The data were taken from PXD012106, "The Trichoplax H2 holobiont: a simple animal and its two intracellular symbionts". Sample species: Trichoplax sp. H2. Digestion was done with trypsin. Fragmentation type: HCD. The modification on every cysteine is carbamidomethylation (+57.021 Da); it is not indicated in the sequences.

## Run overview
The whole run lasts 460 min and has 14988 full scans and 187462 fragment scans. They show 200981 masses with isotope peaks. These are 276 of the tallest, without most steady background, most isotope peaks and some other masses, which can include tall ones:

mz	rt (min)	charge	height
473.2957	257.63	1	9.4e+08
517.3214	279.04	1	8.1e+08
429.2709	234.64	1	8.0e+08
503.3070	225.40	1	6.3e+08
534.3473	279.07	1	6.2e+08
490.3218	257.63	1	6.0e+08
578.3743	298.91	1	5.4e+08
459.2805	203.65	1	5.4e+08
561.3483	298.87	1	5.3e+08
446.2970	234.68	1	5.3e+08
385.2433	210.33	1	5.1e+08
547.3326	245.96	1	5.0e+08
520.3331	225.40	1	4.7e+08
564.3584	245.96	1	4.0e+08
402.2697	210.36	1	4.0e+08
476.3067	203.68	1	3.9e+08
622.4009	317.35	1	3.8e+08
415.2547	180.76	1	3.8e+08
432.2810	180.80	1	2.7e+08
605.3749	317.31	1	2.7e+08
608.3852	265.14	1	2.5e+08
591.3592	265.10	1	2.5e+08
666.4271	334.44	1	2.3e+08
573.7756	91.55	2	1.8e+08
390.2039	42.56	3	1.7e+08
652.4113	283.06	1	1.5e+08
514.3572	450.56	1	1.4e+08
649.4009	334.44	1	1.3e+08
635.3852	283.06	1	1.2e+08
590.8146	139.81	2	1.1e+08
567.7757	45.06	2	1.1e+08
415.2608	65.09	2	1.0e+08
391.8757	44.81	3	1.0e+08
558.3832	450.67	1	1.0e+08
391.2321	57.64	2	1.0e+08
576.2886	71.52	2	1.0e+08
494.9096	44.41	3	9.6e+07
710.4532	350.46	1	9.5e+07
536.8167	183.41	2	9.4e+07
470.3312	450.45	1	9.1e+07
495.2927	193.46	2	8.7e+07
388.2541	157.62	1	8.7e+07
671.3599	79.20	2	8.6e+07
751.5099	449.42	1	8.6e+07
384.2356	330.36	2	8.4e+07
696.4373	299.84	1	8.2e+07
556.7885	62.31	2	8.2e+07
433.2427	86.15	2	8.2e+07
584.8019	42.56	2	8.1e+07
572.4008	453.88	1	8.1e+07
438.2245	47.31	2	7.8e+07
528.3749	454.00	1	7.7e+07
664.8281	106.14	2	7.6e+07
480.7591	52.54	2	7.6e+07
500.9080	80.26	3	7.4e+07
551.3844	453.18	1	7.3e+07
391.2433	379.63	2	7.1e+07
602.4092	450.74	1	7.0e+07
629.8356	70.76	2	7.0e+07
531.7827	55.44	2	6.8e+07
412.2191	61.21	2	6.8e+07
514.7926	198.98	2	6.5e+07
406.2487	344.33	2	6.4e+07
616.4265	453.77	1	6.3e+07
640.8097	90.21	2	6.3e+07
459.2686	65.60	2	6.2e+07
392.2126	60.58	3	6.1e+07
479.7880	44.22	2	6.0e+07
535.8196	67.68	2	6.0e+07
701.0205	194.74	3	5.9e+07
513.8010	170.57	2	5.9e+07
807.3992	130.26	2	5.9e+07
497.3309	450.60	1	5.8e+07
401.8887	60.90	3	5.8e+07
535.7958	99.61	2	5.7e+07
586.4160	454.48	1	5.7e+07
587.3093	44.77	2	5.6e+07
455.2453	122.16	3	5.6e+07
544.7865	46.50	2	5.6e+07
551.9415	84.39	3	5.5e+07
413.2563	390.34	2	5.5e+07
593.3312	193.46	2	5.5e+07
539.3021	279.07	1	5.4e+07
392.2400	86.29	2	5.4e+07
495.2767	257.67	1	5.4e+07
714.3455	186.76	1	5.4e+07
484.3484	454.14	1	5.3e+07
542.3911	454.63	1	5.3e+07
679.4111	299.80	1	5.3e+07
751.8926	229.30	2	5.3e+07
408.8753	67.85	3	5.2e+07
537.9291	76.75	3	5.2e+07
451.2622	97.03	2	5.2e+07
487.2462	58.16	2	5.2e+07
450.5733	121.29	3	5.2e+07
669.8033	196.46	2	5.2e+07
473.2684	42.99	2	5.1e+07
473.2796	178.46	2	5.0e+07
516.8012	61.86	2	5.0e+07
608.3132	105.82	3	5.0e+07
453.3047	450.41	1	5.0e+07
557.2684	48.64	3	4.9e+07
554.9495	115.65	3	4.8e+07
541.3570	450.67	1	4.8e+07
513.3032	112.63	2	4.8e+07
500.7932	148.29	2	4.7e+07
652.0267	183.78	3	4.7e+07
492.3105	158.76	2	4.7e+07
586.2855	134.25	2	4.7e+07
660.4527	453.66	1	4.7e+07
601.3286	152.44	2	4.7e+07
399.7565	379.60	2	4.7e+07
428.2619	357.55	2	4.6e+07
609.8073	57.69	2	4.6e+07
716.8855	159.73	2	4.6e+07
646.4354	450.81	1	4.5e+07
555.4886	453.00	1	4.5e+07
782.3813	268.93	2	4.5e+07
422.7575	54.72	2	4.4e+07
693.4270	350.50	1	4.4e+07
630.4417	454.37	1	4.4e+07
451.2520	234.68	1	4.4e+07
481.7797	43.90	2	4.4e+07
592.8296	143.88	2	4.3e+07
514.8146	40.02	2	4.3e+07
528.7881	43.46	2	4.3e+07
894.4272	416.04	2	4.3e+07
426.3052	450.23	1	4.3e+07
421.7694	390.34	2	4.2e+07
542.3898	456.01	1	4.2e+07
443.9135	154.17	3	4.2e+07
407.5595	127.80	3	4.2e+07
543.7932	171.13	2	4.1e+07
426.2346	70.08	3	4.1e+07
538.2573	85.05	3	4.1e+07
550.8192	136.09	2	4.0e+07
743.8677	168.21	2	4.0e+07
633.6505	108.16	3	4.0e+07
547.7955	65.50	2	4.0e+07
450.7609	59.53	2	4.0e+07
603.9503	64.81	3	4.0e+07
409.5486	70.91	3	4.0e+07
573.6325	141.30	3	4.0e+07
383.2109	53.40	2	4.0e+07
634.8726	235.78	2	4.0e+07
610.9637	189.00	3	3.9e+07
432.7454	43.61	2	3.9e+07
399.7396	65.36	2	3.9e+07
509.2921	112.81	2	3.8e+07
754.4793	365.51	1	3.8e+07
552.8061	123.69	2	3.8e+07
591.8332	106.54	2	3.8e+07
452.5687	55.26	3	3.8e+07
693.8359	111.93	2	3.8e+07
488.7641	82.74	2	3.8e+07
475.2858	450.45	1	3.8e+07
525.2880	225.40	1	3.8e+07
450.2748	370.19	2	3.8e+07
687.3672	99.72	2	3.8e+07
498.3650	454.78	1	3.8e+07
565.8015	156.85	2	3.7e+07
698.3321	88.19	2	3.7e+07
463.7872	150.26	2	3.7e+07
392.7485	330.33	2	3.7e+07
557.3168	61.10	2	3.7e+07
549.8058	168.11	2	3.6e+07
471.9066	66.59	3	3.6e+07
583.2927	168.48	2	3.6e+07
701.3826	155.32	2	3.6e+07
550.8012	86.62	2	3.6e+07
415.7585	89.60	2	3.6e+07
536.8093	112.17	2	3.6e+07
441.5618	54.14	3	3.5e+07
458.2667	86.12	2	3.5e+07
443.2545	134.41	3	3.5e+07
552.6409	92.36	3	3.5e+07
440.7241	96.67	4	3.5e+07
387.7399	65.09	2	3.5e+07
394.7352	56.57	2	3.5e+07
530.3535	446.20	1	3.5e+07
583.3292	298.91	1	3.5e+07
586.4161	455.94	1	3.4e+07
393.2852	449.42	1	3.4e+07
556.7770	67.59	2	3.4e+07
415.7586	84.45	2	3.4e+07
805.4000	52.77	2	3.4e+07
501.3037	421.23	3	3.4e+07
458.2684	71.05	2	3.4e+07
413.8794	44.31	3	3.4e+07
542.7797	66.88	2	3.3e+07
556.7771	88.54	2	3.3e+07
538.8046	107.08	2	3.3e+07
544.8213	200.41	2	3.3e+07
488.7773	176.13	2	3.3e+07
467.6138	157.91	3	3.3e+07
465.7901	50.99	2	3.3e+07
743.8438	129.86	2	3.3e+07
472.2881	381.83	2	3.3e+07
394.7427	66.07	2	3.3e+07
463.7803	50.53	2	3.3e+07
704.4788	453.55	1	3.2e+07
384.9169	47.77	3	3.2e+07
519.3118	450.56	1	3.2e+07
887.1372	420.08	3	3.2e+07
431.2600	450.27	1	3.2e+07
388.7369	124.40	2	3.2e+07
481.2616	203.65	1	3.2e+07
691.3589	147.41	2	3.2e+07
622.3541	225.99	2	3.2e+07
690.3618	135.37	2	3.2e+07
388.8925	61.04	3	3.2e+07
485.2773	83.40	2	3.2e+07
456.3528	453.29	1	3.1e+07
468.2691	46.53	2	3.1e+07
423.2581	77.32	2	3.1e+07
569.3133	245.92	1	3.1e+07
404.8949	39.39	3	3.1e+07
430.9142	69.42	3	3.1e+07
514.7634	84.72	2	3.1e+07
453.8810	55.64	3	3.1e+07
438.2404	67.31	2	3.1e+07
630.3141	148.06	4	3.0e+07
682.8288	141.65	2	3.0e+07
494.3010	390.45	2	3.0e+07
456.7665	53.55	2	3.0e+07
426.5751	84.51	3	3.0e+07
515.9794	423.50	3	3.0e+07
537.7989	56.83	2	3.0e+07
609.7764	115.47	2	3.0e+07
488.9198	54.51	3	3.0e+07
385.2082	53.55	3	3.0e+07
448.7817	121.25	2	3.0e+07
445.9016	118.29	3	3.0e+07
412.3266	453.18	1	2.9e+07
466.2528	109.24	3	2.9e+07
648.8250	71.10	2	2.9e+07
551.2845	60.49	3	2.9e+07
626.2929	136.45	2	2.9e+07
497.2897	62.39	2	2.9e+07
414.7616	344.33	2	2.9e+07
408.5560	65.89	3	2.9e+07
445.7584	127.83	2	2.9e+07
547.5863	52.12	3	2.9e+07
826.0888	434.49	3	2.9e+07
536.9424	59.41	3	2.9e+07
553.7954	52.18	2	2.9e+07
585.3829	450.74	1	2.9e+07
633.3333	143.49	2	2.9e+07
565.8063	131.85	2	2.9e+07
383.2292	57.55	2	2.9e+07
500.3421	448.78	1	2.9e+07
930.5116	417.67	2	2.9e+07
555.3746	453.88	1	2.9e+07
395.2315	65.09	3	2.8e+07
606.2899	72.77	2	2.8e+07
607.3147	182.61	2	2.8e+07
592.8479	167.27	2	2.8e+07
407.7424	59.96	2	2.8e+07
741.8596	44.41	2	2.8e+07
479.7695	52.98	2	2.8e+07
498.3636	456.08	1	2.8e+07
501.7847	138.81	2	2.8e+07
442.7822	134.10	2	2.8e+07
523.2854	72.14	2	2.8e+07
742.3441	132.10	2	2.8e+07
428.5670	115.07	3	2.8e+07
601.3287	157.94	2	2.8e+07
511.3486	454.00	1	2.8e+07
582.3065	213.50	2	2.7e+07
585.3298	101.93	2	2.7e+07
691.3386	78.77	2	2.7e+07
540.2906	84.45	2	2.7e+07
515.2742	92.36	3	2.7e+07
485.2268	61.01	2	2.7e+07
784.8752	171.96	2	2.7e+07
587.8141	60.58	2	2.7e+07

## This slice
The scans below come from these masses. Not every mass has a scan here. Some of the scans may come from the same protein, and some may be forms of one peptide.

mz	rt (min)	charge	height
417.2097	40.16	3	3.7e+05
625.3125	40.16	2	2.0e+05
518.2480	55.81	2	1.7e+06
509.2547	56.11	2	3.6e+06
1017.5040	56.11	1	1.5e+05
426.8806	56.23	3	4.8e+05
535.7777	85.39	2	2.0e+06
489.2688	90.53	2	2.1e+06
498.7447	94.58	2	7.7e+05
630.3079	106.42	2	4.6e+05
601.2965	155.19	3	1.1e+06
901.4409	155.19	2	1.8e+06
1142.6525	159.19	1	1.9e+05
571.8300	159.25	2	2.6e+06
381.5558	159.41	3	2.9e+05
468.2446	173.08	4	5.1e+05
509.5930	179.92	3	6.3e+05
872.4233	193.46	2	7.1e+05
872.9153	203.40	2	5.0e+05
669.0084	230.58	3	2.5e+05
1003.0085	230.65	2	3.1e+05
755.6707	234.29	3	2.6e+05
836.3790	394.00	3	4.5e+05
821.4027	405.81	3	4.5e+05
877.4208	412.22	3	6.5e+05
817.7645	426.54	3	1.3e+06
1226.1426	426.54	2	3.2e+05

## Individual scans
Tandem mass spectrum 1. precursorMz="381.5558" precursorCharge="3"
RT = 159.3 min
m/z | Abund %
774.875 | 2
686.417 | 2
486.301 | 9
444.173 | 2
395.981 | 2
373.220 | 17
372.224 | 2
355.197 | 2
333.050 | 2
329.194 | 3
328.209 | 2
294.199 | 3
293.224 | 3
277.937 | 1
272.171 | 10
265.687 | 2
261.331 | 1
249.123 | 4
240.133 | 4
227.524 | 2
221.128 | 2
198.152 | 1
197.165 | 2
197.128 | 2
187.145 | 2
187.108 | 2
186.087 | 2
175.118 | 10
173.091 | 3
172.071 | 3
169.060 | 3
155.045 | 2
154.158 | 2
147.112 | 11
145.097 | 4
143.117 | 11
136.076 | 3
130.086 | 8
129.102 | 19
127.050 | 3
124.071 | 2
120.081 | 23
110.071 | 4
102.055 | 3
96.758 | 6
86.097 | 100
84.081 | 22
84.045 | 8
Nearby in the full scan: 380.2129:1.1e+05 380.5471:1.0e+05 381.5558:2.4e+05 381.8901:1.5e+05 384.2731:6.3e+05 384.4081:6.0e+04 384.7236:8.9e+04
Peak labels:
  175.118 y1 +R
  272.171 y2 +P
  373.220 y3 +T
  486.301 y4 +I
  686.417 y6 +SL
  172.071 b2 +GN
  155.045 b2-NH3
  145.097 internal TA-CO
  173.091 internal TA
  86.097 L/I immonium
Peptide candidates:
1. GNLTASLITPR | confident, 99%
From: Calponin-homology (CH) domain-containing protein (TRIADDRAFT_62084, B3SCS9, Trichoplax adhaerens)

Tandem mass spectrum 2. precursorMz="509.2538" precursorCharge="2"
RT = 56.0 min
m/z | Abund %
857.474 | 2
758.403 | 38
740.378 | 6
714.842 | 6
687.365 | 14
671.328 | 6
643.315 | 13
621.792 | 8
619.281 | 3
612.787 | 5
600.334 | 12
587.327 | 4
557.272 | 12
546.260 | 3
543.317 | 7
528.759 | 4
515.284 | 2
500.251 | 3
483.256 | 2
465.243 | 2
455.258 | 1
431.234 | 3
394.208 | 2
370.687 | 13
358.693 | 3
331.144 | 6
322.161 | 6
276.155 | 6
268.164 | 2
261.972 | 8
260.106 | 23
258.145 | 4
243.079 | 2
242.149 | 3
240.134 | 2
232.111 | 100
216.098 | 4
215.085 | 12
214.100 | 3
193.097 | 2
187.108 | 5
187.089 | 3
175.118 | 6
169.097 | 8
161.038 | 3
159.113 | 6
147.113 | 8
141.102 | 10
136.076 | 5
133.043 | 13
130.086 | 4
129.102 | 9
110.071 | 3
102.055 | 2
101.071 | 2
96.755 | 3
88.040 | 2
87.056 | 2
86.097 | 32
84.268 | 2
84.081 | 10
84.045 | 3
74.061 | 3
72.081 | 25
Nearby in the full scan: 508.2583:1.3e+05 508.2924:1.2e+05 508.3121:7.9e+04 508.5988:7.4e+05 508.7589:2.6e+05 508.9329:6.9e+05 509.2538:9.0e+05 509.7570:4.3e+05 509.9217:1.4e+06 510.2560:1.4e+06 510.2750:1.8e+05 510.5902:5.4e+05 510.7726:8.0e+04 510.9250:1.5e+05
Peak labels:
  147.113 y1 +K
  276.155 y2 +E
  543.317 y5 +PGI
  600.334 y6 +G
  687.365 y7 +S
  758.403 y8 +A
  857.474 y9 +V
  260.106 b2 +CV
  331.144 b3 +A
  129.102 y1-H2O
  130.086 y1-NH3
  258.145 y2-H2O
  133.043 a1
  232.111 a2
  500.251 prec-H2O(2+)
  216.098 internal ASG
  268.164 internal PGI
  72.081 V immonium
  84.045 E-H2O immonium
  84.081 K-NH3 immonium
  86.097 L/I immonium
  102.055 E immonium
Peptide candidates:
1. CVASGPGIEK | confident, 99%
From: Calponin-homology (CH) domain-containing protein (TRIADDRAFT_62084, B3SCS9, Trichoplax adhaerens)

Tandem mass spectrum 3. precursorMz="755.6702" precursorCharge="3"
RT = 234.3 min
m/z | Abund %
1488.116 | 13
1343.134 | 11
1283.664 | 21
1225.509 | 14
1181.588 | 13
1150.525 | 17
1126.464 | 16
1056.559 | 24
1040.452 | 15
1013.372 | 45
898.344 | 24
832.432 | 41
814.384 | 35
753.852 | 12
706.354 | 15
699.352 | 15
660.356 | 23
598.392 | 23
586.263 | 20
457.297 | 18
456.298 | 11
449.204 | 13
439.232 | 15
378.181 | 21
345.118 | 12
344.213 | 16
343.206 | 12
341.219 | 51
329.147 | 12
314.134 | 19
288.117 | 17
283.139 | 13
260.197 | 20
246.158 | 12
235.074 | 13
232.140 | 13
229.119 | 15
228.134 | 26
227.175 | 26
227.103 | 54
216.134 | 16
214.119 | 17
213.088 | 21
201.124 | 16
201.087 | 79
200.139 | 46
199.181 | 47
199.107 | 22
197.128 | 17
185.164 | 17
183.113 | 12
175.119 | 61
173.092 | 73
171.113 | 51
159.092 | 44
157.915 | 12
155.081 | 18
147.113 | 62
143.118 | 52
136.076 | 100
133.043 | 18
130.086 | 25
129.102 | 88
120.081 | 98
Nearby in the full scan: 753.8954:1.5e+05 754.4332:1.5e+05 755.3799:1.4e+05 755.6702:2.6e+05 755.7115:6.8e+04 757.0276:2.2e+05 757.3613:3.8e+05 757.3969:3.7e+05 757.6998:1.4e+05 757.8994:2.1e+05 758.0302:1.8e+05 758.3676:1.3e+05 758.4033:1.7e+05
Peak labels:
  175.119 y1 +R
  439.232 y3 +TY
  898.344 y7
  1013.372 y8 +D
  1126.464 y9 +I
  1225.509 y10 +V
  345.118 b3 +CPS
  586.263 b6 +GAI
  699.352 b7 +I
  814.384 b8 +D
  1040.452 b10 +PE
  133.043 a1
  136.076 Y immonium
Peptide candidates:
1. CPSGAIIDPEVIDNDDDTYR | confident, 99%
From: Calponin-homology (CH) domain-containing protein (TRIADDRAFT_62084, B3SCS9, Trichoplax adhaerens)

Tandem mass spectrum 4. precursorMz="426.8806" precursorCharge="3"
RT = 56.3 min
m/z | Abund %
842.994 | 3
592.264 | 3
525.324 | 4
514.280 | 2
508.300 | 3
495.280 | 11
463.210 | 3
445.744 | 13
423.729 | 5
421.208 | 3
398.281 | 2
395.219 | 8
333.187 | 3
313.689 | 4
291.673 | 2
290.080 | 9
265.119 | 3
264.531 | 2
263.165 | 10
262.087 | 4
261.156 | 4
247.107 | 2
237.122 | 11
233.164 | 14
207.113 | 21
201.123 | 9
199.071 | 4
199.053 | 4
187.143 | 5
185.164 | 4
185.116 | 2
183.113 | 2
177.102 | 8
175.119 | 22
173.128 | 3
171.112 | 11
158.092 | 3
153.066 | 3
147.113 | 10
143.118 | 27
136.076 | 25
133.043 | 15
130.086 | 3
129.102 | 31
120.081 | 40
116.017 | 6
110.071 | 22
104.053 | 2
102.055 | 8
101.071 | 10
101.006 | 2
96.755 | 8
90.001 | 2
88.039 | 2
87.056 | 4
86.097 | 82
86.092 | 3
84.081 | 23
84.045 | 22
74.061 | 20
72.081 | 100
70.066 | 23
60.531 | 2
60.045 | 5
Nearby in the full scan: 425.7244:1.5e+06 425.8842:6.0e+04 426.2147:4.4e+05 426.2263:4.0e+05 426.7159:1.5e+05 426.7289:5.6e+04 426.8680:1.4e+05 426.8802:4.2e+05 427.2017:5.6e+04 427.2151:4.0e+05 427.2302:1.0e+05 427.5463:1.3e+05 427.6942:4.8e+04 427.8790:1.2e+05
Peak labels:
  175.119 y1 +R
  525.324 y4 +PPR
  263.165 y4(2+)
  313.689 y5(2+) +T
  395.219 y6(2+) +Y
  445.744 y7(2+) +T
  495.280 y8(2+) +V
  290.080 b2 +CE
  158.092 y1-NH3
  508.300 y4-NH3
  133.043 a1
  262.087 a2
  421.208 prec-NH3(3+)
  70.066 P immonium
  72.081 V immonium
  74.061 T immonium
  84.045 E-H2O immonium
  102.055 E immonium
  136.076 Y immonium
Peptide candidates:
1. CEVTYTPPRR | confident, 99%
From: Calponin-homology (CH) domain-containing protein (TRIADDRAFT_62084, B3SCS9, Trichoplax adhaerens)

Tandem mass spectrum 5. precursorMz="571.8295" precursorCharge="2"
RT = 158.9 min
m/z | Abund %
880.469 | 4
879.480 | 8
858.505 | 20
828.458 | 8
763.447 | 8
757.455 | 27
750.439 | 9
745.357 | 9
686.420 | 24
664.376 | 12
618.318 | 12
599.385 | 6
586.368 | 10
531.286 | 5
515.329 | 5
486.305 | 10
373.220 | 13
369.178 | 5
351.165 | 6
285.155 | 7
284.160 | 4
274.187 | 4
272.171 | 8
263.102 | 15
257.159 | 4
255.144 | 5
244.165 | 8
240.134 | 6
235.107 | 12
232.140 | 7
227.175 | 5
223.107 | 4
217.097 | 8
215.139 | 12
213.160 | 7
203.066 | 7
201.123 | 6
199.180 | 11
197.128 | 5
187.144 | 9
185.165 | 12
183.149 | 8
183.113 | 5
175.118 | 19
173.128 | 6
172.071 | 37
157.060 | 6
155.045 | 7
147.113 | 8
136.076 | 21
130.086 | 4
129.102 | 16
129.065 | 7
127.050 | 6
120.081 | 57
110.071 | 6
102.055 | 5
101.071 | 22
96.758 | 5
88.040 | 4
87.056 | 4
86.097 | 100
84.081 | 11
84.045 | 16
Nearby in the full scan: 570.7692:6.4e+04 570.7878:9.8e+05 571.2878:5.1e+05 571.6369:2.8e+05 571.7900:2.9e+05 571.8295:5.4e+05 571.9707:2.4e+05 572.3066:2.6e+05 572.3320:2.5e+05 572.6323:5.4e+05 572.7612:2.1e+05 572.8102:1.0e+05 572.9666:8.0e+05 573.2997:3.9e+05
Same neutral mass as scan 1, in a different charge state and at about the same time. Shared peaks include that scan's b2, y1, y2, y3, y4 and y6.
Peak labels:
  175.118 y1 +R
  272.171 y2 +P
  373.220 y3 +T
  486.305 y4 +I
  599.385 y5 +L
  686.420 y6 +S
  757.455 y7 +A
  858.505 y8 +T
  172.071 b2 +GN
  285.155 b3 +L
  255.144 y2-NH3
  155.045 b2-NH3
  369.178 b4-NH3
  257.159 a3
  86.097 L/I immonium
  87.056 N immonium
Peptide candidates:
1. GNLTASLITPR | confident, 99%
From: Calponin-homology (CH) domain-containing protein (TRIADDRAFT_62084, B3SCS9, Trichoplax adhaerens)

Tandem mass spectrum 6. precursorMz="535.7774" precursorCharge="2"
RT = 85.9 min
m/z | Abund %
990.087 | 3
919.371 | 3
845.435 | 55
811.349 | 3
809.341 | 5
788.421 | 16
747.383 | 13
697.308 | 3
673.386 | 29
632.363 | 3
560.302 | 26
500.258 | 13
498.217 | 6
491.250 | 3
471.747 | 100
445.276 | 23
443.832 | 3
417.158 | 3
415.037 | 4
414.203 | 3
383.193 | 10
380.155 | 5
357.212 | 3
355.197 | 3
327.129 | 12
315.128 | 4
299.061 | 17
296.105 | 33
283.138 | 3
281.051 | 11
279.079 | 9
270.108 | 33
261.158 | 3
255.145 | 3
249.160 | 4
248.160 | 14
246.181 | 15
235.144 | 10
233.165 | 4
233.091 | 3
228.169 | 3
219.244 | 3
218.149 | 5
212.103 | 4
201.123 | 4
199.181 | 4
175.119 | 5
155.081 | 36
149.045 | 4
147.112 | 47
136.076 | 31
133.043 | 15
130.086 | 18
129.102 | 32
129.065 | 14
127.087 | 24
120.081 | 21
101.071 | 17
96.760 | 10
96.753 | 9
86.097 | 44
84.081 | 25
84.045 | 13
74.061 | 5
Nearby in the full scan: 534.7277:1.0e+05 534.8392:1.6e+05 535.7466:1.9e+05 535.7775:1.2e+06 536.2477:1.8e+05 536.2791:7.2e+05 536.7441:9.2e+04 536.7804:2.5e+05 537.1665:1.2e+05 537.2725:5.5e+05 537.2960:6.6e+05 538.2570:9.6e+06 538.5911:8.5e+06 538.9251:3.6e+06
Peak labels:
  147.112 y1 +K
  246.181 y2 +V
  445.276 y4 +AQ
  560.302 y5 +D
  673.386 y6 +L
  788.421 y7 +D
  845.435 y8 +G
  471.747 y9(2+) +P
  500.258 y10(2+) +G
  129.065 b2 +AG
  283.138 b4 +PG
  697.308 b8
  129.102 y1-H2O
  130.086 y1-NH3
  228.169 y2-H2O
  357.212 y3-NH3
  491.250 y10-H2O(2+)
  380.155 b5-H2O
  101.071 a2
  255.145 a4
  127.087 internal GP-CO
  155.081 internal GP
  212.103 internal GPG
  270.108 internal PGD
  315.128 internal DAQ
  327.129 internal GPGD
  383.193 internal PGDL
  498.217 internal PGDLD
  84.045 Q-NH3 immonium
  84.081 K-NH3 immonium
  86.097 L/I immonium
Peptide candidates:
1. AGPGDLDAQVK | confident, 99%
From: Calponin-homology (CH) domain-containing protein (TRIADDRAFT_62084, B3SCS9, Trichoplax adhaerens)

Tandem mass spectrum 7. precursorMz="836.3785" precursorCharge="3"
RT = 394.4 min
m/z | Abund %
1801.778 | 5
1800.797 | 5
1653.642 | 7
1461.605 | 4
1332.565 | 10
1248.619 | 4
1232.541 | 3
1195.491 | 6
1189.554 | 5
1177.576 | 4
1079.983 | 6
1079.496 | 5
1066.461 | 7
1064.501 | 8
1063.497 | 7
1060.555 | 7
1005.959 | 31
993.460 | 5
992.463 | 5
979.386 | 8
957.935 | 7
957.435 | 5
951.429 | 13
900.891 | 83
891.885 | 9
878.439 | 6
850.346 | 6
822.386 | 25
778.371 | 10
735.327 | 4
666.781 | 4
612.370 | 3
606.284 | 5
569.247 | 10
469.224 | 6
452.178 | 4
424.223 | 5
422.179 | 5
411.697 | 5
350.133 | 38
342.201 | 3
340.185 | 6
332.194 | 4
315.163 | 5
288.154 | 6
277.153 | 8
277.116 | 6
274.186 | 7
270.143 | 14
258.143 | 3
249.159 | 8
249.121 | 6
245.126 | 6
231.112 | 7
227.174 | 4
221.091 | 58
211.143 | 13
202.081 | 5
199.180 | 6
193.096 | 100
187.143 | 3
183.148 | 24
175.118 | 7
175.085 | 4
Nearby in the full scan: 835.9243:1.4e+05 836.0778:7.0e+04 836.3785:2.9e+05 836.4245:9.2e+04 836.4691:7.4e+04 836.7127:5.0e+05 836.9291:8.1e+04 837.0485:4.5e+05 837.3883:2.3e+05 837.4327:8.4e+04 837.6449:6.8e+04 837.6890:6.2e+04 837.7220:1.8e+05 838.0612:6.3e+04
Peak labels:
  175.118 y1 +R
  422.179 y3 +SC
  569.247 y4 +F
  822.386 y7 +PGV
  411.697 y7(2+)
  951.429 y8 +E
  1066.461 y9 +D
  1195.491 y10 +E
  1332.565 y11 +H
  666.781 y11(2+)
  1461.605 y12 +E
  900.891 y15(2+) +PLE
  957.435 y16(2+) +I
  1005.959 y17(2+) +P
  1079.496 y18(2+) +F
  221.091 b2 +GY
  350.133 b3 +E
  891.885 b15(2+)
  193.096 a2
  183.148 internal PI-CO
  211.143 internal PI
  245.126 internal FP
  249.121 internal EF-CO
  277.116 internal EF
  340.185 internal PLE
  469.224 internal PLEE
  606.284 internal PLEEH
  735.327 internal PLEEHE
  957.935 y16(2+) 13C
Peptide candidates:
1. GYEFPIPLEEHEDEPGVFSCR | confident, 99%
From: Calponin-homology (CH) domain-containing protein (TRIADDRAFT_62084, B3SCS9, Trichoplax adhaerens)

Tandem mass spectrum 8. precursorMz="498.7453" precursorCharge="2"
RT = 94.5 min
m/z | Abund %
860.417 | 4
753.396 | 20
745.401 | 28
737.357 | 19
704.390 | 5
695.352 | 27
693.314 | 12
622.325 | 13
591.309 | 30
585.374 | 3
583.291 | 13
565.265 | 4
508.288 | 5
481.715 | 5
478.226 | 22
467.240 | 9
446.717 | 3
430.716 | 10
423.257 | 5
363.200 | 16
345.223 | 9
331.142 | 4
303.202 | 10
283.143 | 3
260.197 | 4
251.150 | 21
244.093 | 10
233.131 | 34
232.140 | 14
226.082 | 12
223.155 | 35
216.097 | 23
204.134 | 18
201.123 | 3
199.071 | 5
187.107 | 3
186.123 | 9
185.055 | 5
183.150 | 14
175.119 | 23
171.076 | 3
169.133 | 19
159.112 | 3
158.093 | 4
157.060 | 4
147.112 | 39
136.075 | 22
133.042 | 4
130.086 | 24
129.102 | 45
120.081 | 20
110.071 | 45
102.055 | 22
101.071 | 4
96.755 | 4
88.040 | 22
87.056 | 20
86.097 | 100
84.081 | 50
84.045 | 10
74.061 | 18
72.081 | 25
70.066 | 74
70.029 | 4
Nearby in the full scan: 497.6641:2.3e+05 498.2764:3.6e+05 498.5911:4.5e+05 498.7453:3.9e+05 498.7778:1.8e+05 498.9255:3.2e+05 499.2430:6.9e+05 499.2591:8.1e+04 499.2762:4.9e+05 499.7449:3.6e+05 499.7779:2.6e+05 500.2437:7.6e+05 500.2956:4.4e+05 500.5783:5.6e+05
Peak labels:
  147.112 y1 +K
  260.197 y2 +I
  423.257 y3 +Y
  583.291 y4 +C
  753.396 y6 +GL
  244.093 b2 +NE
  129.102 y1-H2O
  130.086 y1-NH3
  226.082 b2-H2O
  87.056 a1
  216.097 a2
  331.142 internal GLC
  84.045 E-H2O immonium
  84.081 K-NH3 immonium
  86.097 L/I immonium
  102.055 E immonium
  133.042 C(cam) immonium
  136.075 Y immonium
Peptide candidates:
1. NEGLCYIK | confident, 98%
From: Calponin-homology (CH) domain-containing protein (TRIADDRAFT_62084, B3SCS9, Trichoplax adhaerens)
Probably mixed in: KYDSAAGPIIDSTR [z=3] - y1 175.119, y3 363.200, y4 478.226, b5 565.265, y5 591.309, y6 704.390

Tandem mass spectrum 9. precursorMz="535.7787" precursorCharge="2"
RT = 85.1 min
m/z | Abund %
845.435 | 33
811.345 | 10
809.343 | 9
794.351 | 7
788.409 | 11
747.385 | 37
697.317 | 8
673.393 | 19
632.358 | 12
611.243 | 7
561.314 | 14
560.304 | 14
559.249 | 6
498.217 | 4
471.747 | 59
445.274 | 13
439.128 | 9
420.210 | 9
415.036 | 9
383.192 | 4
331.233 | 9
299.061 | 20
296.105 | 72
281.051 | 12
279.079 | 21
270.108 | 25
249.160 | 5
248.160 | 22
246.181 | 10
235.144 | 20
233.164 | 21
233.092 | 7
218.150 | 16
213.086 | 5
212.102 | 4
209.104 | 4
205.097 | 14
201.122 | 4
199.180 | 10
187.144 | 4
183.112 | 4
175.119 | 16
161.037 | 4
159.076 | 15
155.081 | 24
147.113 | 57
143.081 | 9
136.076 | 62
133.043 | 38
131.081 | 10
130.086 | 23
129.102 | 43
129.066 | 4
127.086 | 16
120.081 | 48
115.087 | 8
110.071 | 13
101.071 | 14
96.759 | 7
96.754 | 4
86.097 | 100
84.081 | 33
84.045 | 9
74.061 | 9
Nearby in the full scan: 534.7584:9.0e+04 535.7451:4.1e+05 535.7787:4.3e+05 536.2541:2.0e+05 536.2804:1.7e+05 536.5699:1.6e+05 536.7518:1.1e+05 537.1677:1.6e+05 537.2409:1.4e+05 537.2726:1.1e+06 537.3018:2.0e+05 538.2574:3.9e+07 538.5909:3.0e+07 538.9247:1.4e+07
The same precursor as scan 6. The peaks in common include that scan's y1, y2, y4, y5, y6, y7, y8 and y9(2+).
Peak labels:
  147.113 y1 +K
  246.181 y2 +V
  445.274 y4 +AQ
  560.304 y5 +D
  673.393 y6 +L
  788.409 y7 +D
  845.435 y8 +G
  471.747 y9(2+) +P
  129.066 b2 +AG
  697.317 b8
  129.102 y1-H2O
  130.086 y1-NH3
  101.071 a2
  212.102 internal GPG
  270.108 internal PGD
  383.192 internal PGDL
  498.217 internal PGDLD
  84.045 Q-NH3 immonium
  84.081 K-NH3 immonium
  86.097 L/I immonium
Peptide candidates:
1. AGPGDLDAQVK | confident, 99%
From: Calponin-homology (CH) domain-containing protein (TRIADDRAFT_62084, B3SCS9, Trichoplax adhaerens)
Probably mixed in: CYDATELAK [z=2] - y2 218.150, y3 331.233, b3 439.128, y6 632.358, y7 747.385

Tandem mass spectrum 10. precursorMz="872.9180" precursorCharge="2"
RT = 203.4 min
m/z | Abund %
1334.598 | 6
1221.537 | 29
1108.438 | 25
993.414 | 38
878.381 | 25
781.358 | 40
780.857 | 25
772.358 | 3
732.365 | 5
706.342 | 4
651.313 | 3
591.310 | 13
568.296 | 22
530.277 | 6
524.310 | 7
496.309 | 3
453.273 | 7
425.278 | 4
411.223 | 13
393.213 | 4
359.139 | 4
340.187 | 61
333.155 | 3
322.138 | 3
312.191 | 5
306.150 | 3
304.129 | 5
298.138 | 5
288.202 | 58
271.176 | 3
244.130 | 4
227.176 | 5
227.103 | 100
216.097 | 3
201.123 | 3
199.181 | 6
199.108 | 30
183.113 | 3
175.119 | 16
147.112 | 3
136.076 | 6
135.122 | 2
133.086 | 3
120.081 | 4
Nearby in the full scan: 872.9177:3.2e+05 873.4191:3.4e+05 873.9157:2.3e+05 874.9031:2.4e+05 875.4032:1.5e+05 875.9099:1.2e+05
Peak labels:
  175.119 y1 +R
  288.202 y2 +I
  591.310 y5 +TSD
  706.342 y6 +D
  878.381 y8 +GD
  993.414 y9 +N[Deamidated]
  1108.438 y10 +D
  1221.537 y11 +L
  1334.598 y12 +I
  780.857 y14(2+) +PE
  411.223 b4
  524.310 b5 +I
  271.176 y2-NH3
  393.213 b4-H2O
  496.309 a5
  199.108 internal PE-CO
  199.181 internal IL-CO
  227.103 internal PE
  227.176 internal IL
  298.138 internal APE
  340.187 internal PEI
  453.273 internal PEIL
  568.296 internal PEILD
  781.358 y14(2+) 13C
Peptide candidates:
1. LAPEILDN[Deamidated]GDDTSDIR | confident, 99%
From: Calponin-homology (CH) domain-containing protein (TRIADDRAFT_62084, B3SCS9, Trichoplax adhaerens)

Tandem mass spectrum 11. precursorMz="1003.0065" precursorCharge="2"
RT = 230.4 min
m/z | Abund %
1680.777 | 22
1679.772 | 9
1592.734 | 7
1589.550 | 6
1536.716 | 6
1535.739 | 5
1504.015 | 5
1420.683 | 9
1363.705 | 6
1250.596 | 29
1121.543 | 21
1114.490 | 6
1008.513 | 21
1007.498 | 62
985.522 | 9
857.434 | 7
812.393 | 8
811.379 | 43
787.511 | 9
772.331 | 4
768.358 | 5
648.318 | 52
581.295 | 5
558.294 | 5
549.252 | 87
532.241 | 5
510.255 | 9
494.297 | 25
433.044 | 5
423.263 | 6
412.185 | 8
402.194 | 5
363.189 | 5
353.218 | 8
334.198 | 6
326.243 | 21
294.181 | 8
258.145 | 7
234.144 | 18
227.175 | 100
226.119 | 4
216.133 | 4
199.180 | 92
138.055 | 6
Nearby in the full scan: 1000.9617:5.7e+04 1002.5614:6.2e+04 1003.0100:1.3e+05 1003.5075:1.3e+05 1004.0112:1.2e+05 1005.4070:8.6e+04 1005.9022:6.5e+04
Peak labels:
  234.144 y2 +SK
  363.189 y3 +E
  549.252 y5 +GE
  648.318 y6 +V
  811.379 y7 +Y
  1007.498 y9 +PV
  1121.543 y10 +N
  1250.596 y11 +E
  1420.683 y13 +GL
  1535.739 y14 +N[Deamidated]
  768.358 y14(2+)
  1592.734 y15 +G
  1679.772 y16 +S
  227.175 b2 +II
  326.243 b3 +V
  216.133 y2-H2O
  199.180 a2
Peptide candidates:
1. IIVSGN[Deamidated]GLENPVYVGEESK | confident, 98%
From: Calponin-homology (CH) domain-containing protein (TRIADDRAFT_62084, B3SCS9, Trichoplax adhaerens)

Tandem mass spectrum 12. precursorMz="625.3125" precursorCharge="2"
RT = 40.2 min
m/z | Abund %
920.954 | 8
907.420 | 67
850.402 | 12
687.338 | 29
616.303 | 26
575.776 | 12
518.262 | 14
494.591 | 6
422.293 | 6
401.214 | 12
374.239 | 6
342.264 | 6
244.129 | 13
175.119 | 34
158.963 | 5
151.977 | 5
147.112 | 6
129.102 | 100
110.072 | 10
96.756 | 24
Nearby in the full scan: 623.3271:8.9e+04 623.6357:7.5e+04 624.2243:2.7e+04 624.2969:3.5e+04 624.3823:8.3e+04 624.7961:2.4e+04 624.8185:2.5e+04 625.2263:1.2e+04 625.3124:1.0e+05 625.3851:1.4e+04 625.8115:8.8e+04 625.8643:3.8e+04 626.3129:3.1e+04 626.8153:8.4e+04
Peak labels:
  175.119 y1 +R
  401.214 y3 +PE
  616.303 y5 +TN
  687.338 y6 +A
  850.402 y7 +Y
  907.420 y8 +G
  518.262 y9(2+) +K
  575.776 y10(2+) +D
  244.129 internal DK
Peptide candidates:
1. VDKGYATNPER | confident, 99%
From: Calponin-homology (CH) domain-containing protein (TRIADDRAFT_62084, B3SCS9, Trichoplax adhaerens)

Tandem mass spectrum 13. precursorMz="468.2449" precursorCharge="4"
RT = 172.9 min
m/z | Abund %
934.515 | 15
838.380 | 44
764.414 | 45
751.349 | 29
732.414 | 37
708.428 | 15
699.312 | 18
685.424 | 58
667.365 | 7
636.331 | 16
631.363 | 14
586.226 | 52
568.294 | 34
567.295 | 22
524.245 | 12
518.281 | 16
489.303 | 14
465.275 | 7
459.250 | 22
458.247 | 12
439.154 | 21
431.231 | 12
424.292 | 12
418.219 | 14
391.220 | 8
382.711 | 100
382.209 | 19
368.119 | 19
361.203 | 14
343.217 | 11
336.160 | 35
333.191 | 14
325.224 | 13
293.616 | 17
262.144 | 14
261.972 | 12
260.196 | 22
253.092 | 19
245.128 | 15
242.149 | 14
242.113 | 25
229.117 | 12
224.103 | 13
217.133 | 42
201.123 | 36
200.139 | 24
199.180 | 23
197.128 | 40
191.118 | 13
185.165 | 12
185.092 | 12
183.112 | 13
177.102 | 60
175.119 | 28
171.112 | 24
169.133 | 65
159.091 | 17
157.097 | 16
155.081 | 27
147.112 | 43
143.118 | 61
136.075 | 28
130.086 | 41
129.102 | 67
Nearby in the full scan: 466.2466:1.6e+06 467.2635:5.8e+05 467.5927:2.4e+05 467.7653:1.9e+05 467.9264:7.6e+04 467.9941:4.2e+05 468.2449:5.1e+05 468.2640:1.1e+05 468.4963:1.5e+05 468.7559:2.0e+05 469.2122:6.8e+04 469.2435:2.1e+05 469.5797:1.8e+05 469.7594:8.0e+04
Peak labels:
  147.112 y1 +K
  262.144 y2 +D
  361.203 y3 +V
  489.303 y4 +K
  685.424 y6 +PV
  343.217 y6(2+)
  465.275 y8(2+) +PF
  586.226 b5
  293.616 b5(2+)
  699.312 b6 +I
  129.102 y1-H2O
  130.086 y1-NH3
  191.118 a2
Peptide candidates:
1. FADHDIPGSPFPVKVDK as its M+1 isotope | confident, 99%
From: Calponin-homology (CH) domain-containing protein (TRIADDRAFT_62084, B3SCS9, Trichoplax adhaerens)

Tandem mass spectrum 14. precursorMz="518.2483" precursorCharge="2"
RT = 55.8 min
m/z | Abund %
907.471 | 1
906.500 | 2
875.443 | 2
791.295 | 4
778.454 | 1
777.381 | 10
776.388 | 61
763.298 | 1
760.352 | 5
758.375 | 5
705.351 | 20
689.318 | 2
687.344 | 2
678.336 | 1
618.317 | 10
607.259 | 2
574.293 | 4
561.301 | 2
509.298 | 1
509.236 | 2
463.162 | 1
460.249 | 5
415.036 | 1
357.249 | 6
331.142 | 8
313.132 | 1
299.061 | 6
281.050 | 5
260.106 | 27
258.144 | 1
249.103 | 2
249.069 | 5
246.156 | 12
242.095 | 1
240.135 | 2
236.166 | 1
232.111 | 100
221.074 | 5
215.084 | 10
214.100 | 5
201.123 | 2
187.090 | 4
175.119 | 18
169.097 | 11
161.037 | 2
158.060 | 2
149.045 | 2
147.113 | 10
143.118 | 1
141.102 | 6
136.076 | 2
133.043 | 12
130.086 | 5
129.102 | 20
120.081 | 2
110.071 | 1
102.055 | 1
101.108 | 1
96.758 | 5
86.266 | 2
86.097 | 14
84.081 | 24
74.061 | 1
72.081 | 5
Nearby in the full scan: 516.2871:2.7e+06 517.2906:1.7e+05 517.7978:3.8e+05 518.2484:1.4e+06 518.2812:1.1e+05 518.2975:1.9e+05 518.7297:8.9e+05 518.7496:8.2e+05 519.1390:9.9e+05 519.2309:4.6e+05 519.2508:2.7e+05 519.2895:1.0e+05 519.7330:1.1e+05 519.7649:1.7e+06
Peak labels:
  175.119 y1 +R
  460.249 y4 +GLD
  561.301 y5 +T
  618.317 y6 +G
  705.351 y7 +S
  776.388 y8 +A
  875.443 y9 +V
  260.106 b2 +CV
  331.142 b3 +A
  687.344 y7-H2O
  758.375 y8-H2O
  242.095 b2-H2O
  313.132 b3-H2O
  133.043 a1
  232.111 a2
  509.236 prec-H2O(2+)
  240.135 internal VAS-H2O
  258.144 internal VAS
  72.081 V immonium
  74.061 T immonium
  86.097 L/I immonium
Peptide candidates:
1. CVASGTGLDR | confident, 99%
From: Calponin-homology (CH) domain-containing protein (TRIADDRAFT_62084, B3SCS9, Trichoplax adhaerens)

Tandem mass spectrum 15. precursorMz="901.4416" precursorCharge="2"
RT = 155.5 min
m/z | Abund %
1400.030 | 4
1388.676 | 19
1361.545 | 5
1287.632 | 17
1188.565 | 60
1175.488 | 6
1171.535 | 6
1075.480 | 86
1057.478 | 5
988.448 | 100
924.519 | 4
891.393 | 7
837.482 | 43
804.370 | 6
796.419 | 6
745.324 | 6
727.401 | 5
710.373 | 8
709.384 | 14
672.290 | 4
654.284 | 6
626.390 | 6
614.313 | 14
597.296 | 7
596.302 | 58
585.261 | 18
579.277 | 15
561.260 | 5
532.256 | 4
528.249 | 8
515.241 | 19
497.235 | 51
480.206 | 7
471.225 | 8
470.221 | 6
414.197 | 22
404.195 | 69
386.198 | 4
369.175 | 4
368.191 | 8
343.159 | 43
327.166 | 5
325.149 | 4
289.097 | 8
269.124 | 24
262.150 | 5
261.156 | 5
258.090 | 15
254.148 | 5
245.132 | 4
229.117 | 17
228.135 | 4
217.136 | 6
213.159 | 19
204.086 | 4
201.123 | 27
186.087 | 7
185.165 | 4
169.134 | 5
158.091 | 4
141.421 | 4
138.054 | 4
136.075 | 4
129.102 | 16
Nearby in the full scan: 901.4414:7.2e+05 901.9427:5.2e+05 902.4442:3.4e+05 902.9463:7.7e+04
Peak labels:
  404.195 y3 +PCK
  532.256 y4 +Q
  804.370 y7 +GNT
  891.393 y8 +S
  988.448 y9 +P
  1075.480 y10 +S
  1188.565 y11 +I
  1287.632 y12 +V
  1388.676 y13 +T
  229.117 b2 +DL
  343.159 b3 +N
  414.197 b4 +A
  515.241 b5 +T
  614.313 b6 +V
  727.401 b7 +I
  129.102 y1-H2O
  1057.478 y10-H2O
  1171.535 y11-NH3
  325.149 b3-H2O
  497.235 b5-H2O
  596.302 b6-H2O
  709.384 b7-H2O
  710.373 b7-NH3
  796.419 b8-H2O
  201.123 a2
  158.091 internal NA-CO
  185.165 internal VI-CO
  186.087 internal NA
  213.159 internal VI
  228.135 internal LN
  258.090 internal PC
  327.166 internal TQP
  585.261 internal PSGNTQ
Peptide candidates:
1. DLNATVISPSGNTQPCK | confident, 99%
From: Calponin-homology (CH) domain-containing protein (TRIADDRAFT_62084, B3SCS9, Trichoplax adhaerens)

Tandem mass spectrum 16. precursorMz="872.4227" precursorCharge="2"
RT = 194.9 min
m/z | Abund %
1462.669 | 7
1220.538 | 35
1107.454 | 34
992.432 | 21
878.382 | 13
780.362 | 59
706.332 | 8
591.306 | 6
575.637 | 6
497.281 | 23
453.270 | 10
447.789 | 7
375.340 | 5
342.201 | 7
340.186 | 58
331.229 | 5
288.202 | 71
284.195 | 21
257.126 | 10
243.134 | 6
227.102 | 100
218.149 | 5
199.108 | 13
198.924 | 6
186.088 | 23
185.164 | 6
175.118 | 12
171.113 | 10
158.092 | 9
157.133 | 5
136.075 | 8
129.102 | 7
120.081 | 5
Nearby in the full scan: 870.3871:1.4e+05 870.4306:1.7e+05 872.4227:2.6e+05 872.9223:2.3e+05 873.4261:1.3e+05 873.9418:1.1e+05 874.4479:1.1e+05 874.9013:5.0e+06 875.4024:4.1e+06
Against scan 10, this peptide measures about 0.99 Da lighter. The peaks in common include that scan's y1, y2, y5, y6 and y8. Moved by the same mass, divided by the ion's charge: that scan's y9 to 992.432, y10 to 1107.454, y11 to 1220.538, y14(2+) to 780.362.
Peak labels:
  175.118 y1 +R
  288.202 y2 +I
  591.306 y5 +TSD
  706.332 y6 +D
  878.382 y8 +GD
  992.432 y9 +N
  1107.454 y10 +D
  1220.538 y11 +L
  1462.669 y13 +EI
  780.362 y14(2+) +P
  158.092 y1-NH3
  157.133 a2
  199.108 internal PE-CO
  227.102 internal PE
  243.134 internal EI
  340.186 internal PEI
  342.201 internal ILD
  453.270 internal PEIL
Peptide candidates:
1. LAPEILDNGDDTSDIR | confident, 99%
From: Calponin-homology (CH) domain-containing protein (TRIADDRAFT_62084, B3SCS9, Trichoplax adhaerens)

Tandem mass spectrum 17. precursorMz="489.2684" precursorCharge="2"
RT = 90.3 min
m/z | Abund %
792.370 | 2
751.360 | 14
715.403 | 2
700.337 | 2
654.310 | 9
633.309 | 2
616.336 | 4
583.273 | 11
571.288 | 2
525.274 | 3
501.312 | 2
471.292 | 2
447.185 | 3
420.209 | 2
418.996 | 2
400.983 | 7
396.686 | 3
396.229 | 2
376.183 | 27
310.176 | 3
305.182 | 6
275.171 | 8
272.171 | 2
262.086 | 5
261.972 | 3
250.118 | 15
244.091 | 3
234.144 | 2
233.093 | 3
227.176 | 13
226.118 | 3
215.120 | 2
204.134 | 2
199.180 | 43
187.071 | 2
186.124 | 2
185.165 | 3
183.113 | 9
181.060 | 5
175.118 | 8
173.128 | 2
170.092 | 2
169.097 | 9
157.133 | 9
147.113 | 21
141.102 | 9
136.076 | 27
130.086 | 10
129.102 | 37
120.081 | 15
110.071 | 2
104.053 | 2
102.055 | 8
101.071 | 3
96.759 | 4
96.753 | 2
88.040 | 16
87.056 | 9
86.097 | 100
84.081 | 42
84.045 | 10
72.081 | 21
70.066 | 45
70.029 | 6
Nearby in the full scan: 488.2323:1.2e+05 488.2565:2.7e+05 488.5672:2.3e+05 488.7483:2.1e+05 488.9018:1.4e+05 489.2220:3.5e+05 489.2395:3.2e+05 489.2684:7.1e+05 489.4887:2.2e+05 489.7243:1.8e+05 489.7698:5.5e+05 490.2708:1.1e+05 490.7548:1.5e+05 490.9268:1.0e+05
Peak labels:
  147.113 y1 +K
  234.144 y2 +S
  305.182 y3 +A
  420.209 y4 +D
  583.273 y5 +Y
  654.310 y6 +A
  751.360 y7 +P
  376.183 y7(2+)
  227.176 b2 +IL
  129.102 y1-H2O
  130.086 y1-NH3
  199.180 a2
  141.102 internal PA-CO
  169.097 internal PA
  187.071 internal DA
  447.185 internal PAYD
  70.066 P immonium
  84.081 K-NH3 immonium
  86.097 L/I immonium
  88.040 D immonium
  136.076 Y immonium
Peptide candidates:
1. ILPAYDASK | confident, 99%
From: Calponin-homology (CH) domain-containing protein (TRIADDRAFT_62084, B3SCS9, Trichoplax adhaerens)

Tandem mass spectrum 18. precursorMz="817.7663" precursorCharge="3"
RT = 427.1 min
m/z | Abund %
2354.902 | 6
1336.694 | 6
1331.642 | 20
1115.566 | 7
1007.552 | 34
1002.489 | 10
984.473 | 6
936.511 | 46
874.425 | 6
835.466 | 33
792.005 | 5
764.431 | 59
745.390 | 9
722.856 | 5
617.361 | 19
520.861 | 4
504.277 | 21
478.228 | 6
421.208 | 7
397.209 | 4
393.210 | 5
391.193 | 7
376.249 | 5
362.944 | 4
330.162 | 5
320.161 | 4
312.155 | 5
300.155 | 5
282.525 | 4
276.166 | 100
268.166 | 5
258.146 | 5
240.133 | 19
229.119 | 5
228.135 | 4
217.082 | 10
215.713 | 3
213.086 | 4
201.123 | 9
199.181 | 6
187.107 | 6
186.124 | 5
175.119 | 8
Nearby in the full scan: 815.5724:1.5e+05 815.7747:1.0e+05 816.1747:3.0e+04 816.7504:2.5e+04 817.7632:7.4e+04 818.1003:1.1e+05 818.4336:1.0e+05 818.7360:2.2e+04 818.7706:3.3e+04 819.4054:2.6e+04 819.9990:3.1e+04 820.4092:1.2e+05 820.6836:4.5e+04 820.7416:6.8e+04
Peak labels:
  175.119 y1 +R
  276.166 y2 +T
  391.193 y3 +D
  504.277 y4 +I
  617.361 y5 +I
  764.431 y6 +F
  835.466 y7 +A
  936.511 y8 +T
  1007.552 y9 +A
  1336.694 y12 +TDI
  187.107 b2 +VS
  258.146 b3 +A
  421.208 b4 +Y
  478.228 b5 +G
  745.390 b8 +PGL
  874.425 b9 +E
  1002.489 b11 +GA
  1115.566 b12 +I
  1331.642 b14 +TD
  240.133 b3-H2O
  984.473 b11-H2O
  393.210 a4
  201.123 internal DI-CO
  217.082 internal TD
  229.119 internal DI
  268.166 internal PGL
  300.155 internal GLE
  320.161 internal TAF
  397.209 internal PGLE
Peptide candidates:
1. VSAYGPGLEGAITDIATAFIIDTR | confident, 99%
From: Calponin-homology (CH) domain-containing protein (TRIADDRAFT_62084, B3SCS9, Trichoplax adhaerens)

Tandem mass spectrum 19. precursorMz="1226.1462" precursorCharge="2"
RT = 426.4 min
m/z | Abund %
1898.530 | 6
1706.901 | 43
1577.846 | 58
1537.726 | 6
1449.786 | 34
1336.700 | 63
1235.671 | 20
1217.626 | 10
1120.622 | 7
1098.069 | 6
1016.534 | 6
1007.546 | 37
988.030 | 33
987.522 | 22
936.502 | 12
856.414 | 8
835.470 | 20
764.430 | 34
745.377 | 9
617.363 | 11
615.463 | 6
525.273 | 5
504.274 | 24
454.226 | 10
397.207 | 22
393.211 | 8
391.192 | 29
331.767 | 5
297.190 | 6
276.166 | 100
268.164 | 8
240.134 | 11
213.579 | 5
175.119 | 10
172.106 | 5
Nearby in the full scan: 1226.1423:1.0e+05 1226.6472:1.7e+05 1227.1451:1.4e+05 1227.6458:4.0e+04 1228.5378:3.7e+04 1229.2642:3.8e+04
Same neutral mass as scan 18, in a different charge state. The peaks in common include scan 18's y3, y4, y5, y6, y7, y8, y9 and y12.
Peak labels:
  175.119 y1 +R
  276.166 y2 +T
  391.192 y3 +D
  504.274 y4 +I
  617.363 y5 +I
  764.430 y6 +F
  835.470 y7 +A
  936.502 y8 +T
  1007.546 y9 +A
  1120.622 y10 +I
  1235.671 y11 +D
  1336.700 y12 +T
  1449.786 y13 +I
  1577.846 y15 +GA
  1706.901 y16 +E
  987.522 y19(2+) +PGL
  745.377 b8
  240.134 b3-H2O
  856.414 b9-H2O
  1217.626 prec-NH3(2+)
  268.164 internal PGL
  397.207 internal PGLE
  454.226 internal PGLEG
  988.030 y19(2+) 13C
Peptide candidates:
1. VSAYGPGLEGAITDIATAFIIDTR | confident, 99%
From: Calponin-homology (CH) domain-containing protein (TRIADDRAFT_62084, B3SCS9, Trichoplax adhaerens)

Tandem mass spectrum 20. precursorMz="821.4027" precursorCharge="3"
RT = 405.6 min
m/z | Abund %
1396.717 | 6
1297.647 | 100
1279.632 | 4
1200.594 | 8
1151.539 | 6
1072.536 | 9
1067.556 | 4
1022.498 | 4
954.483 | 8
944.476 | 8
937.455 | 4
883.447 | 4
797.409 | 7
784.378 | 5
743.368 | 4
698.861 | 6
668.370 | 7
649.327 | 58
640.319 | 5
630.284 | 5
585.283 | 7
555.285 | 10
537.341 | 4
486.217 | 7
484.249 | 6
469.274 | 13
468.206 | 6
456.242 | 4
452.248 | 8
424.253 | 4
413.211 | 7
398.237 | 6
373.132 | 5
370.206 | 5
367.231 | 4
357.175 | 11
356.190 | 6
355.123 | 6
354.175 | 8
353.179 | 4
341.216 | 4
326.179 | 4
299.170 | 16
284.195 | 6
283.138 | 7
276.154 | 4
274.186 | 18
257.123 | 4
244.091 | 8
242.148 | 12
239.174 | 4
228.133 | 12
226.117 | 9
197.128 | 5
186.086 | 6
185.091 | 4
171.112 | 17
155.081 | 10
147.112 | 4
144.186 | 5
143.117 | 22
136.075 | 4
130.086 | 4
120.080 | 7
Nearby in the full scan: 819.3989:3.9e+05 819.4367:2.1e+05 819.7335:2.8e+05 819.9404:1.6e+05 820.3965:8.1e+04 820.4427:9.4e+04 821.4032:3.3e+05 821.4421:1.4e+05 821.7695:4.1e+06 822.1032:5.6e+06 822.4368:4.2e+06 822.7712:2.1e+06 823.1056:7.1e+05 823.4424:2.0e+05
Peak labels:
  274.186 y2 +VR
  185.091 b2-H2O
  555.285 b5-H2O
  797.409 b7-NH3
  120.080 F immonium
Peptide candidates:
1. TTQLEQLCDFLLENPDRDVR | possible, 60%
From: Calponin-homology (CH) domain-containing protein (TRIADDRAFT_62084, B3SCS9, Trichoplax adhaerens), if the peptide is right
Probably mixed in: AVLNAIEDGALVPGAGAFEIAAHEK [z=3] - y1 147.112, b2 171.112, y2 276.154, b3 284.195, b4 398.237, b5 469.274, y4 484.249, y6 668.370, b9 883.447, b10 954.483, y10 1072.536, y12 1200.594, y13 1297.647, y14 1396.717

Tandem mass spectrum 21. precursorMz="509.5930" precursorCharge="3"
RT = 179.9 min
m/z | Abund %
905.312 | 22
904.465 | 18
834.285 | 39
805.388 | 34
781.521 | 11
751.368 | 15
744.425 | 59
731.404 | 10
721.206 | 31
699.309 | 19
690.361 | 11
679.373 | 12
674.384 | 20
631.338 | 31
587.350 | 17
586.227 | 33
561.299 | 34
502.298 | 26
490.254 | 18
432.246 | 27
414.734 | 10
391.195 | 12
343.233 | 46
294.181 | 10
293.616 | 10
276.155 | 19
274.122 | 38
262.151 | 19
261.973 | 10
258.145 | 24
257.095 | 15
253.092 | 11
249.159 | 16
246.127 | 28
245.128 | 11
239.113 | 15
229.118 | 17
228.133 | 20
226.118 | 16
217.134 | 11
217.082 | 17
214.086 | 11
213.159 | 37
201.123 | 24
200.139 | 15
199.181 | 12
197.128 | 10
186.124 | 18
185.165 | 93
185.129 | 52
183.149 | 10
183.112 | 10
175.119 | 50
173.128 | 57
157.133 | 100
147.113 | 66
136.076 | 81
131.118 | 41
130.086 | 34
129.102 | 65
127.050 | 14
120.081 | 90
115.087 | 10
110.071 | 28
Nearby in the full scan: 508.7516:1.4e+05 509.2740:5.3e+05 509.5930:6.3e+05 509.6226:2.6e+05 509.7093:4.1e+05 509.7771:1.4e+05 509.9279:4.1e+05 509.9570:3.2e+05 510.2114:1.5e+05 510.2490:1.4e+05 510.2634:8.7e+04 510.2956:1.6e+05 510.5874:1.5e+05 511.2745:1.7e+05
Peak labels:
  147.113 y1 +K
  343.233 y3 +PV
  587.350 y5 +PF
  294.181 y5(2+)
  674.384 y6 +S
  731.404 y7 +G
  414.734 y8(2+) +P
  586.227 b5
  293.616 b5(2+)
  699.309 b6 +I
  129.102 y1-H2O
  130.086 y1-NH3
  110.071 H immonium
  120.081 F immonium
Peptide candidates:
1. FADHDIPGSPFPVK | confident, 99%
From: Calponin-homology (CH) domain-containing protein (TRIADDRAFT_62084, B3SCS9, Trichoplax adhaerens)

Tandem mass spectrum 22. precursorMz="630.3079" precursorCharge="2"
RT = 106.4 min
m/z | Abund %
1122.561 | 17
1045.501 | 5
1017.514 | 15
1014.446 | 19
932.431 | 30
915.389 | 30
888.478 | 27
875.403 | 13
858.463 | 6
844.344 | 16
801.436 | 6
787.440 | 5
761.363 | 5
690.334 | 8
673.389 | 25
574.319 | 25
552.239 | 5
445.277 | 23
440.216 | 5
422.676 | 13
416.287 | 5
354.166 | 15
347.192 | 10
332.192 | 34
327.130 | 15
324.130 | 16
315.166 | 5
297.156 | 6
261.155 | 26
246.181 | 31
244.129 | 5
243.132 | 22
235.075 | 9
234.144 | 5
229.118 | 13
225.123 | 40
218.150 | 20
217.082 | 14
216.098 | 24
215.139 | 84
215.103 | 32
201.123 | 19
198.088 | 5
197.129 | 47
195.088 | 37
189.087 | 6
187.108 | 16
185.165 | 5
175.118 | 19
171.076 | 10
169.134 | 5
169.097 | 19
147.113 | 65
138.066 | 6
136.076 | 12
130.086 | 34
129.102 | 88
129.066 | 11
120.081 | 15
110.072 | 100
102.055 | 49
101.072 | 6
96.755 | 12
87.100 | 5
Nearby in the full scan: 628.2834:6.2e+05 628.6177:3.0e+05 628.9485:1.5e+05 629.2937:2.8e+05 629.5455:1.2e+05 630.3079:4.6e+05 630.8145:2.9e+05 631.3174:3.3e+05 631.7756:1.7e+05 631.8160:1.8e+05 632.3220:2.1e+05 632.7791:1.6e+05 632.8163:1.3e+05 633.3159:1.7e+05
Peak labels:
  147.113 y1 +K
  218.150 y2 +A
  347.192 y3 +E
  690.334 y6 +DEV
  761.363 y7 +A
  875.403 y8 +N
  932.431 y9 +G
  1045.501 y10 +I
  215.103 b2 +VD
  129.102 y1-H2O
  130.086 y1-NH3
  201.123 y2-NH3
  915.389 y9-NH3
  187.108 a2
  102.055 E immonium
Peptide candidates:
1. VDIGNADEVEAK | confident, 99%
From: Calponin-homology (CH) domain-containing protein (TRIADDRAFT_62084, B3SCS9, Trichoplax adhaerens)

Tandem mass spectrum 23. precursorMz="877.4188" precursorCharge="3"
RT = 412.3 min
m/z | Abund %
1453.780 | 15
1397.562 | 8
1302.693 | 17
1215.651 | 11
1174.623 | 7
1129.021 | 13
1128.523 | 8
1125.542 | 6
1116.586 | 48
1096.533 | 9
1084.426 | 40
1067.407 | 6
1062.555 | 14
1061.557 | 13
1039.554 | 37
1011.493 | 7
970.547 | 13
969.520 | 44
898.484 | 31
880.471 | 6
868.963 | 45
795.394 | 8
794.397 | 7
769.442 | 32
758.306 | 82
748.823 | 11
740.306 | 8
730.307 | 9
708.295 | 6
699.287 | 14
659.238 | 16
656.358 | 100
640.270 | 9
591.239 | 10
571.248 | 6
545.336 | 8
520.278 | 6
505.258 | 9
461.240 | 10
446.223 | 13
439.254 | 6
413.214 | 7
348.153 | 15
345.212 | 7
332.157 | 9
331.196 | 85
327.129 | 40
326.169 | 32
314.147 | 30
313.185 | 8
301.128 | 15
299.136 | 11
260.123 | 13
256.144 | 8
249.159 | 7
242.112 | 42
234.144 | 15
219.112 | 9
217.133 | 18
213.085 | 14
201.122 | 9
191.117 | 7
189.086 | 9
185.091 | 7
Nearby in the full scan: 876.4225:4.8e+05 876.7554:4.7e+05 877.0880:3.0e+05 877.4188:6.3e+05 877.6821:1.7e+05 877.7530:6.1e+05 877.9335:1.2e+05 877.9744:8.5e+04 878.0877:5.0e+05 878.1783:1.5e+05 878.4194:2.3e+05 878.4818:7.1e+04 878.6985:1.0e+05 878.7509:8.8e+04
Peak labels:
  234.144 y2 +SK
  331.196 y3 +P
  446.223 y4 +D
  656.358 y6 +PL
  769.442 y7 +L
  898.484 y8 +E
  969.520 y9 +A
  1116.586 y10 +F
  1215.651 y11 +V
  1302.693 y12 +S
  301.128 b2 +YH
  659.238 b5 +NED
  758.306 b6 +V
  1084.426 b9 +PDN
  591.239 b10(2+) +P
  708.295 b12(2+) +FS
  313.185 y3-H2O
  880.471 y8-H2O
  1067.407 b9-NH3
  1397.562 b12-H2O
  699.287 b12-H2O(2+)
  748.823 b13-H2O(2+)
  730.307 a6
  185.091 internal PS
  191.117 internal FA-CO
  213.085 internal PD
  219.112 internal FA
  314.147 internal PFS-H2O
  326.169 internal PLD
  327.129 internal PDN
  332.157 internal PFS
  348.153 internal FAE
  439.254 internal LPLD
  461.240 internal FAEL
  571.248 internal PDNPF
Peptide candidates:
1. YHNEDVPDNPFSVFAELPLDPSK | confident, 99%
From: Calponin-homology (CH) domain-containing protein (TRIADDRAFT_62084, B3SCS9, Trichoplax adhaerens)

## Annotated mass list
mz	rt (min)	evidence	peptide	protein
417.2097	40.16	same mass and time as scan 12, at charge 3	VDKGYATNPER	Calponin-homology (CH) domain-containing protein (B3SCS9)
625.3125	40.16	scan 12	VDKGYATNPER	Calponin-homology (CH) domain-containing protein (B3SCS9)
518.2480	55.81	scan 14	CVASGTGLDR	Calponin-homology (CH) domain-containing protein (B3SCS9)
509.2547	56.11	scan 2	CVASGPGIEK	Calponin-homology (CH) domain-containing protein (B3SCS9)
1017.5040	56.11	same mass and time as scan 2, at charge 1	CVASGPGIEK	Calponin-homology (CH) domain-containing protein (B3SCS9)
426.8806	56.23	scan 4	CEVTYTPPRR	Calponin-homology (CH) domain-containing protein (B3SCS9)
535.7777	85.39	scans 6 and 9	AGPGDLDAQVK	Calponin-homology (CH) domain-containing protein (B3SCS9)
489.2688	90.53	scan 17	ILPAYDASK	Calponin-homology (CH) domain-containing protein (B3SCS9)
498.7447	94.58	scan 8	NEGLCYIK	Calponin-homology (CH) domain-containing protein (B3SCS9)
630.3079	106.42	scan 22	VDIGNADEVEAK	Calponin-homology (CH) domain-containing protein (B3SCS9)
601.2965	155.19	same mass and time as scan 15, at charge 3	DLNATVISPSGNTQPCK	Calponin-homology (CH) domain-containing protein (B3SCS9)
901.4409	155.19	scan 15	DLNATVISPSGNTQPCK	Calponin-homology (CH) domain-containing protein (B3SCS9)
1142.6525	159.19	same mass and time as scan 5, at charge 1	GNLTASLITPR	Calponin-homology (CH) domain-containing protein (B3SCS9)
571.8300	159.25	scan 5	GNLTASLITPR	Calponin-homology (CH) domain-containing protein (B3SCS9)
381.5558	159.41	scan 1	GNLTASLITPR	Calponin-homology (CH) domain-containing protein (B3SCS9)
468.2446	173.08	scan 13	FADHDIPGSPFPVKVDK as its M+1 isotope	Calponin-homology (CH) domain-containing protein (B3SCS9)
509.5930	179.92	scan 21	FADHDIPGSPFPVK	Calponin-homology (CH) domain-containing protein (B3SCS9)
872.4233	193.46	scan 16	LAPEILDNGDDTSDIR	Calponin-homology (CH) domain-containing protein (B3SCS9)
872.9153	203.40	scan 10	LAPEILDN[Deamidated]GDDTSDIR	Calponin-homology (CH) domain-containing protein (B3SCS9)
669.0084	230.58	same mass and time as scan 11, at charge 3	IIVSGN[Deamidated]GLENPVYVGEESK	Calponin-homology (CH) domain-containing protein (B3SCS9)
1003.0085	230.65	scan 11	IIVSGN[Deamidated]GLENPVYVGEESK	Calponin-homology (CH) domain-containing protein (B3SCS9)
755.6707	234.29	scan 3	CPSGAIIDPEVIDNDDDTYR	Calponin-homology (CH) domain-containing protein (B3SCS9)
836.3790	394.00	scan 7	GYEFPIPLEEHEDEPGVFSCR	Calponin-homology (CH) domain-containing protein (B3SCS9)
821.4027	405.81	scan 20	TTQLEQLCDFLLENPDRDVR (uncertain)	Calponin-homology (CH) domain-containing protein (B3SCS9), if the peptide is right
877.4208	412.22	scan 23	YHNEDVPDNPFSVFAELPLDPSK	Calponin-homology (CH) domain-containing protein (B3SCS9)
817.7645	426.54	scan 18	VSAYGPGLEGAITDIATAFIIDTR	Calponin-homology (CH) domain-containing protein (B3SCS9)
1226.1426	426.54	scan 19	VSAYGPGLEGAITDIATAFIIDTR	Calponin-homology (CH) domain-containing protein (B3SCS9)

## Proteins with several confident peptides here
- Scans 1, 2, 3, 4, 5, 6, 7, 8, 9, 10, 11, 12, 13, 14, 15, 16, 17, 18, 19, 21, 22 and 23: 18 peptides of Calponin-homology (CH) domain-containing protein (TRIADDRAFT_62084, B3SCS9, Trichoplax adhaerens). These scans cover residues 2460-2478, 2533-2579, 2608-2617, 2649-2658, 2713-2720, 2737-2745, 2790-2805, 2843-2852, 2873-2904, 2919-2955, 2972-3002 and 3201-3217 of its 3834 residues. Scan 20 may belong here too.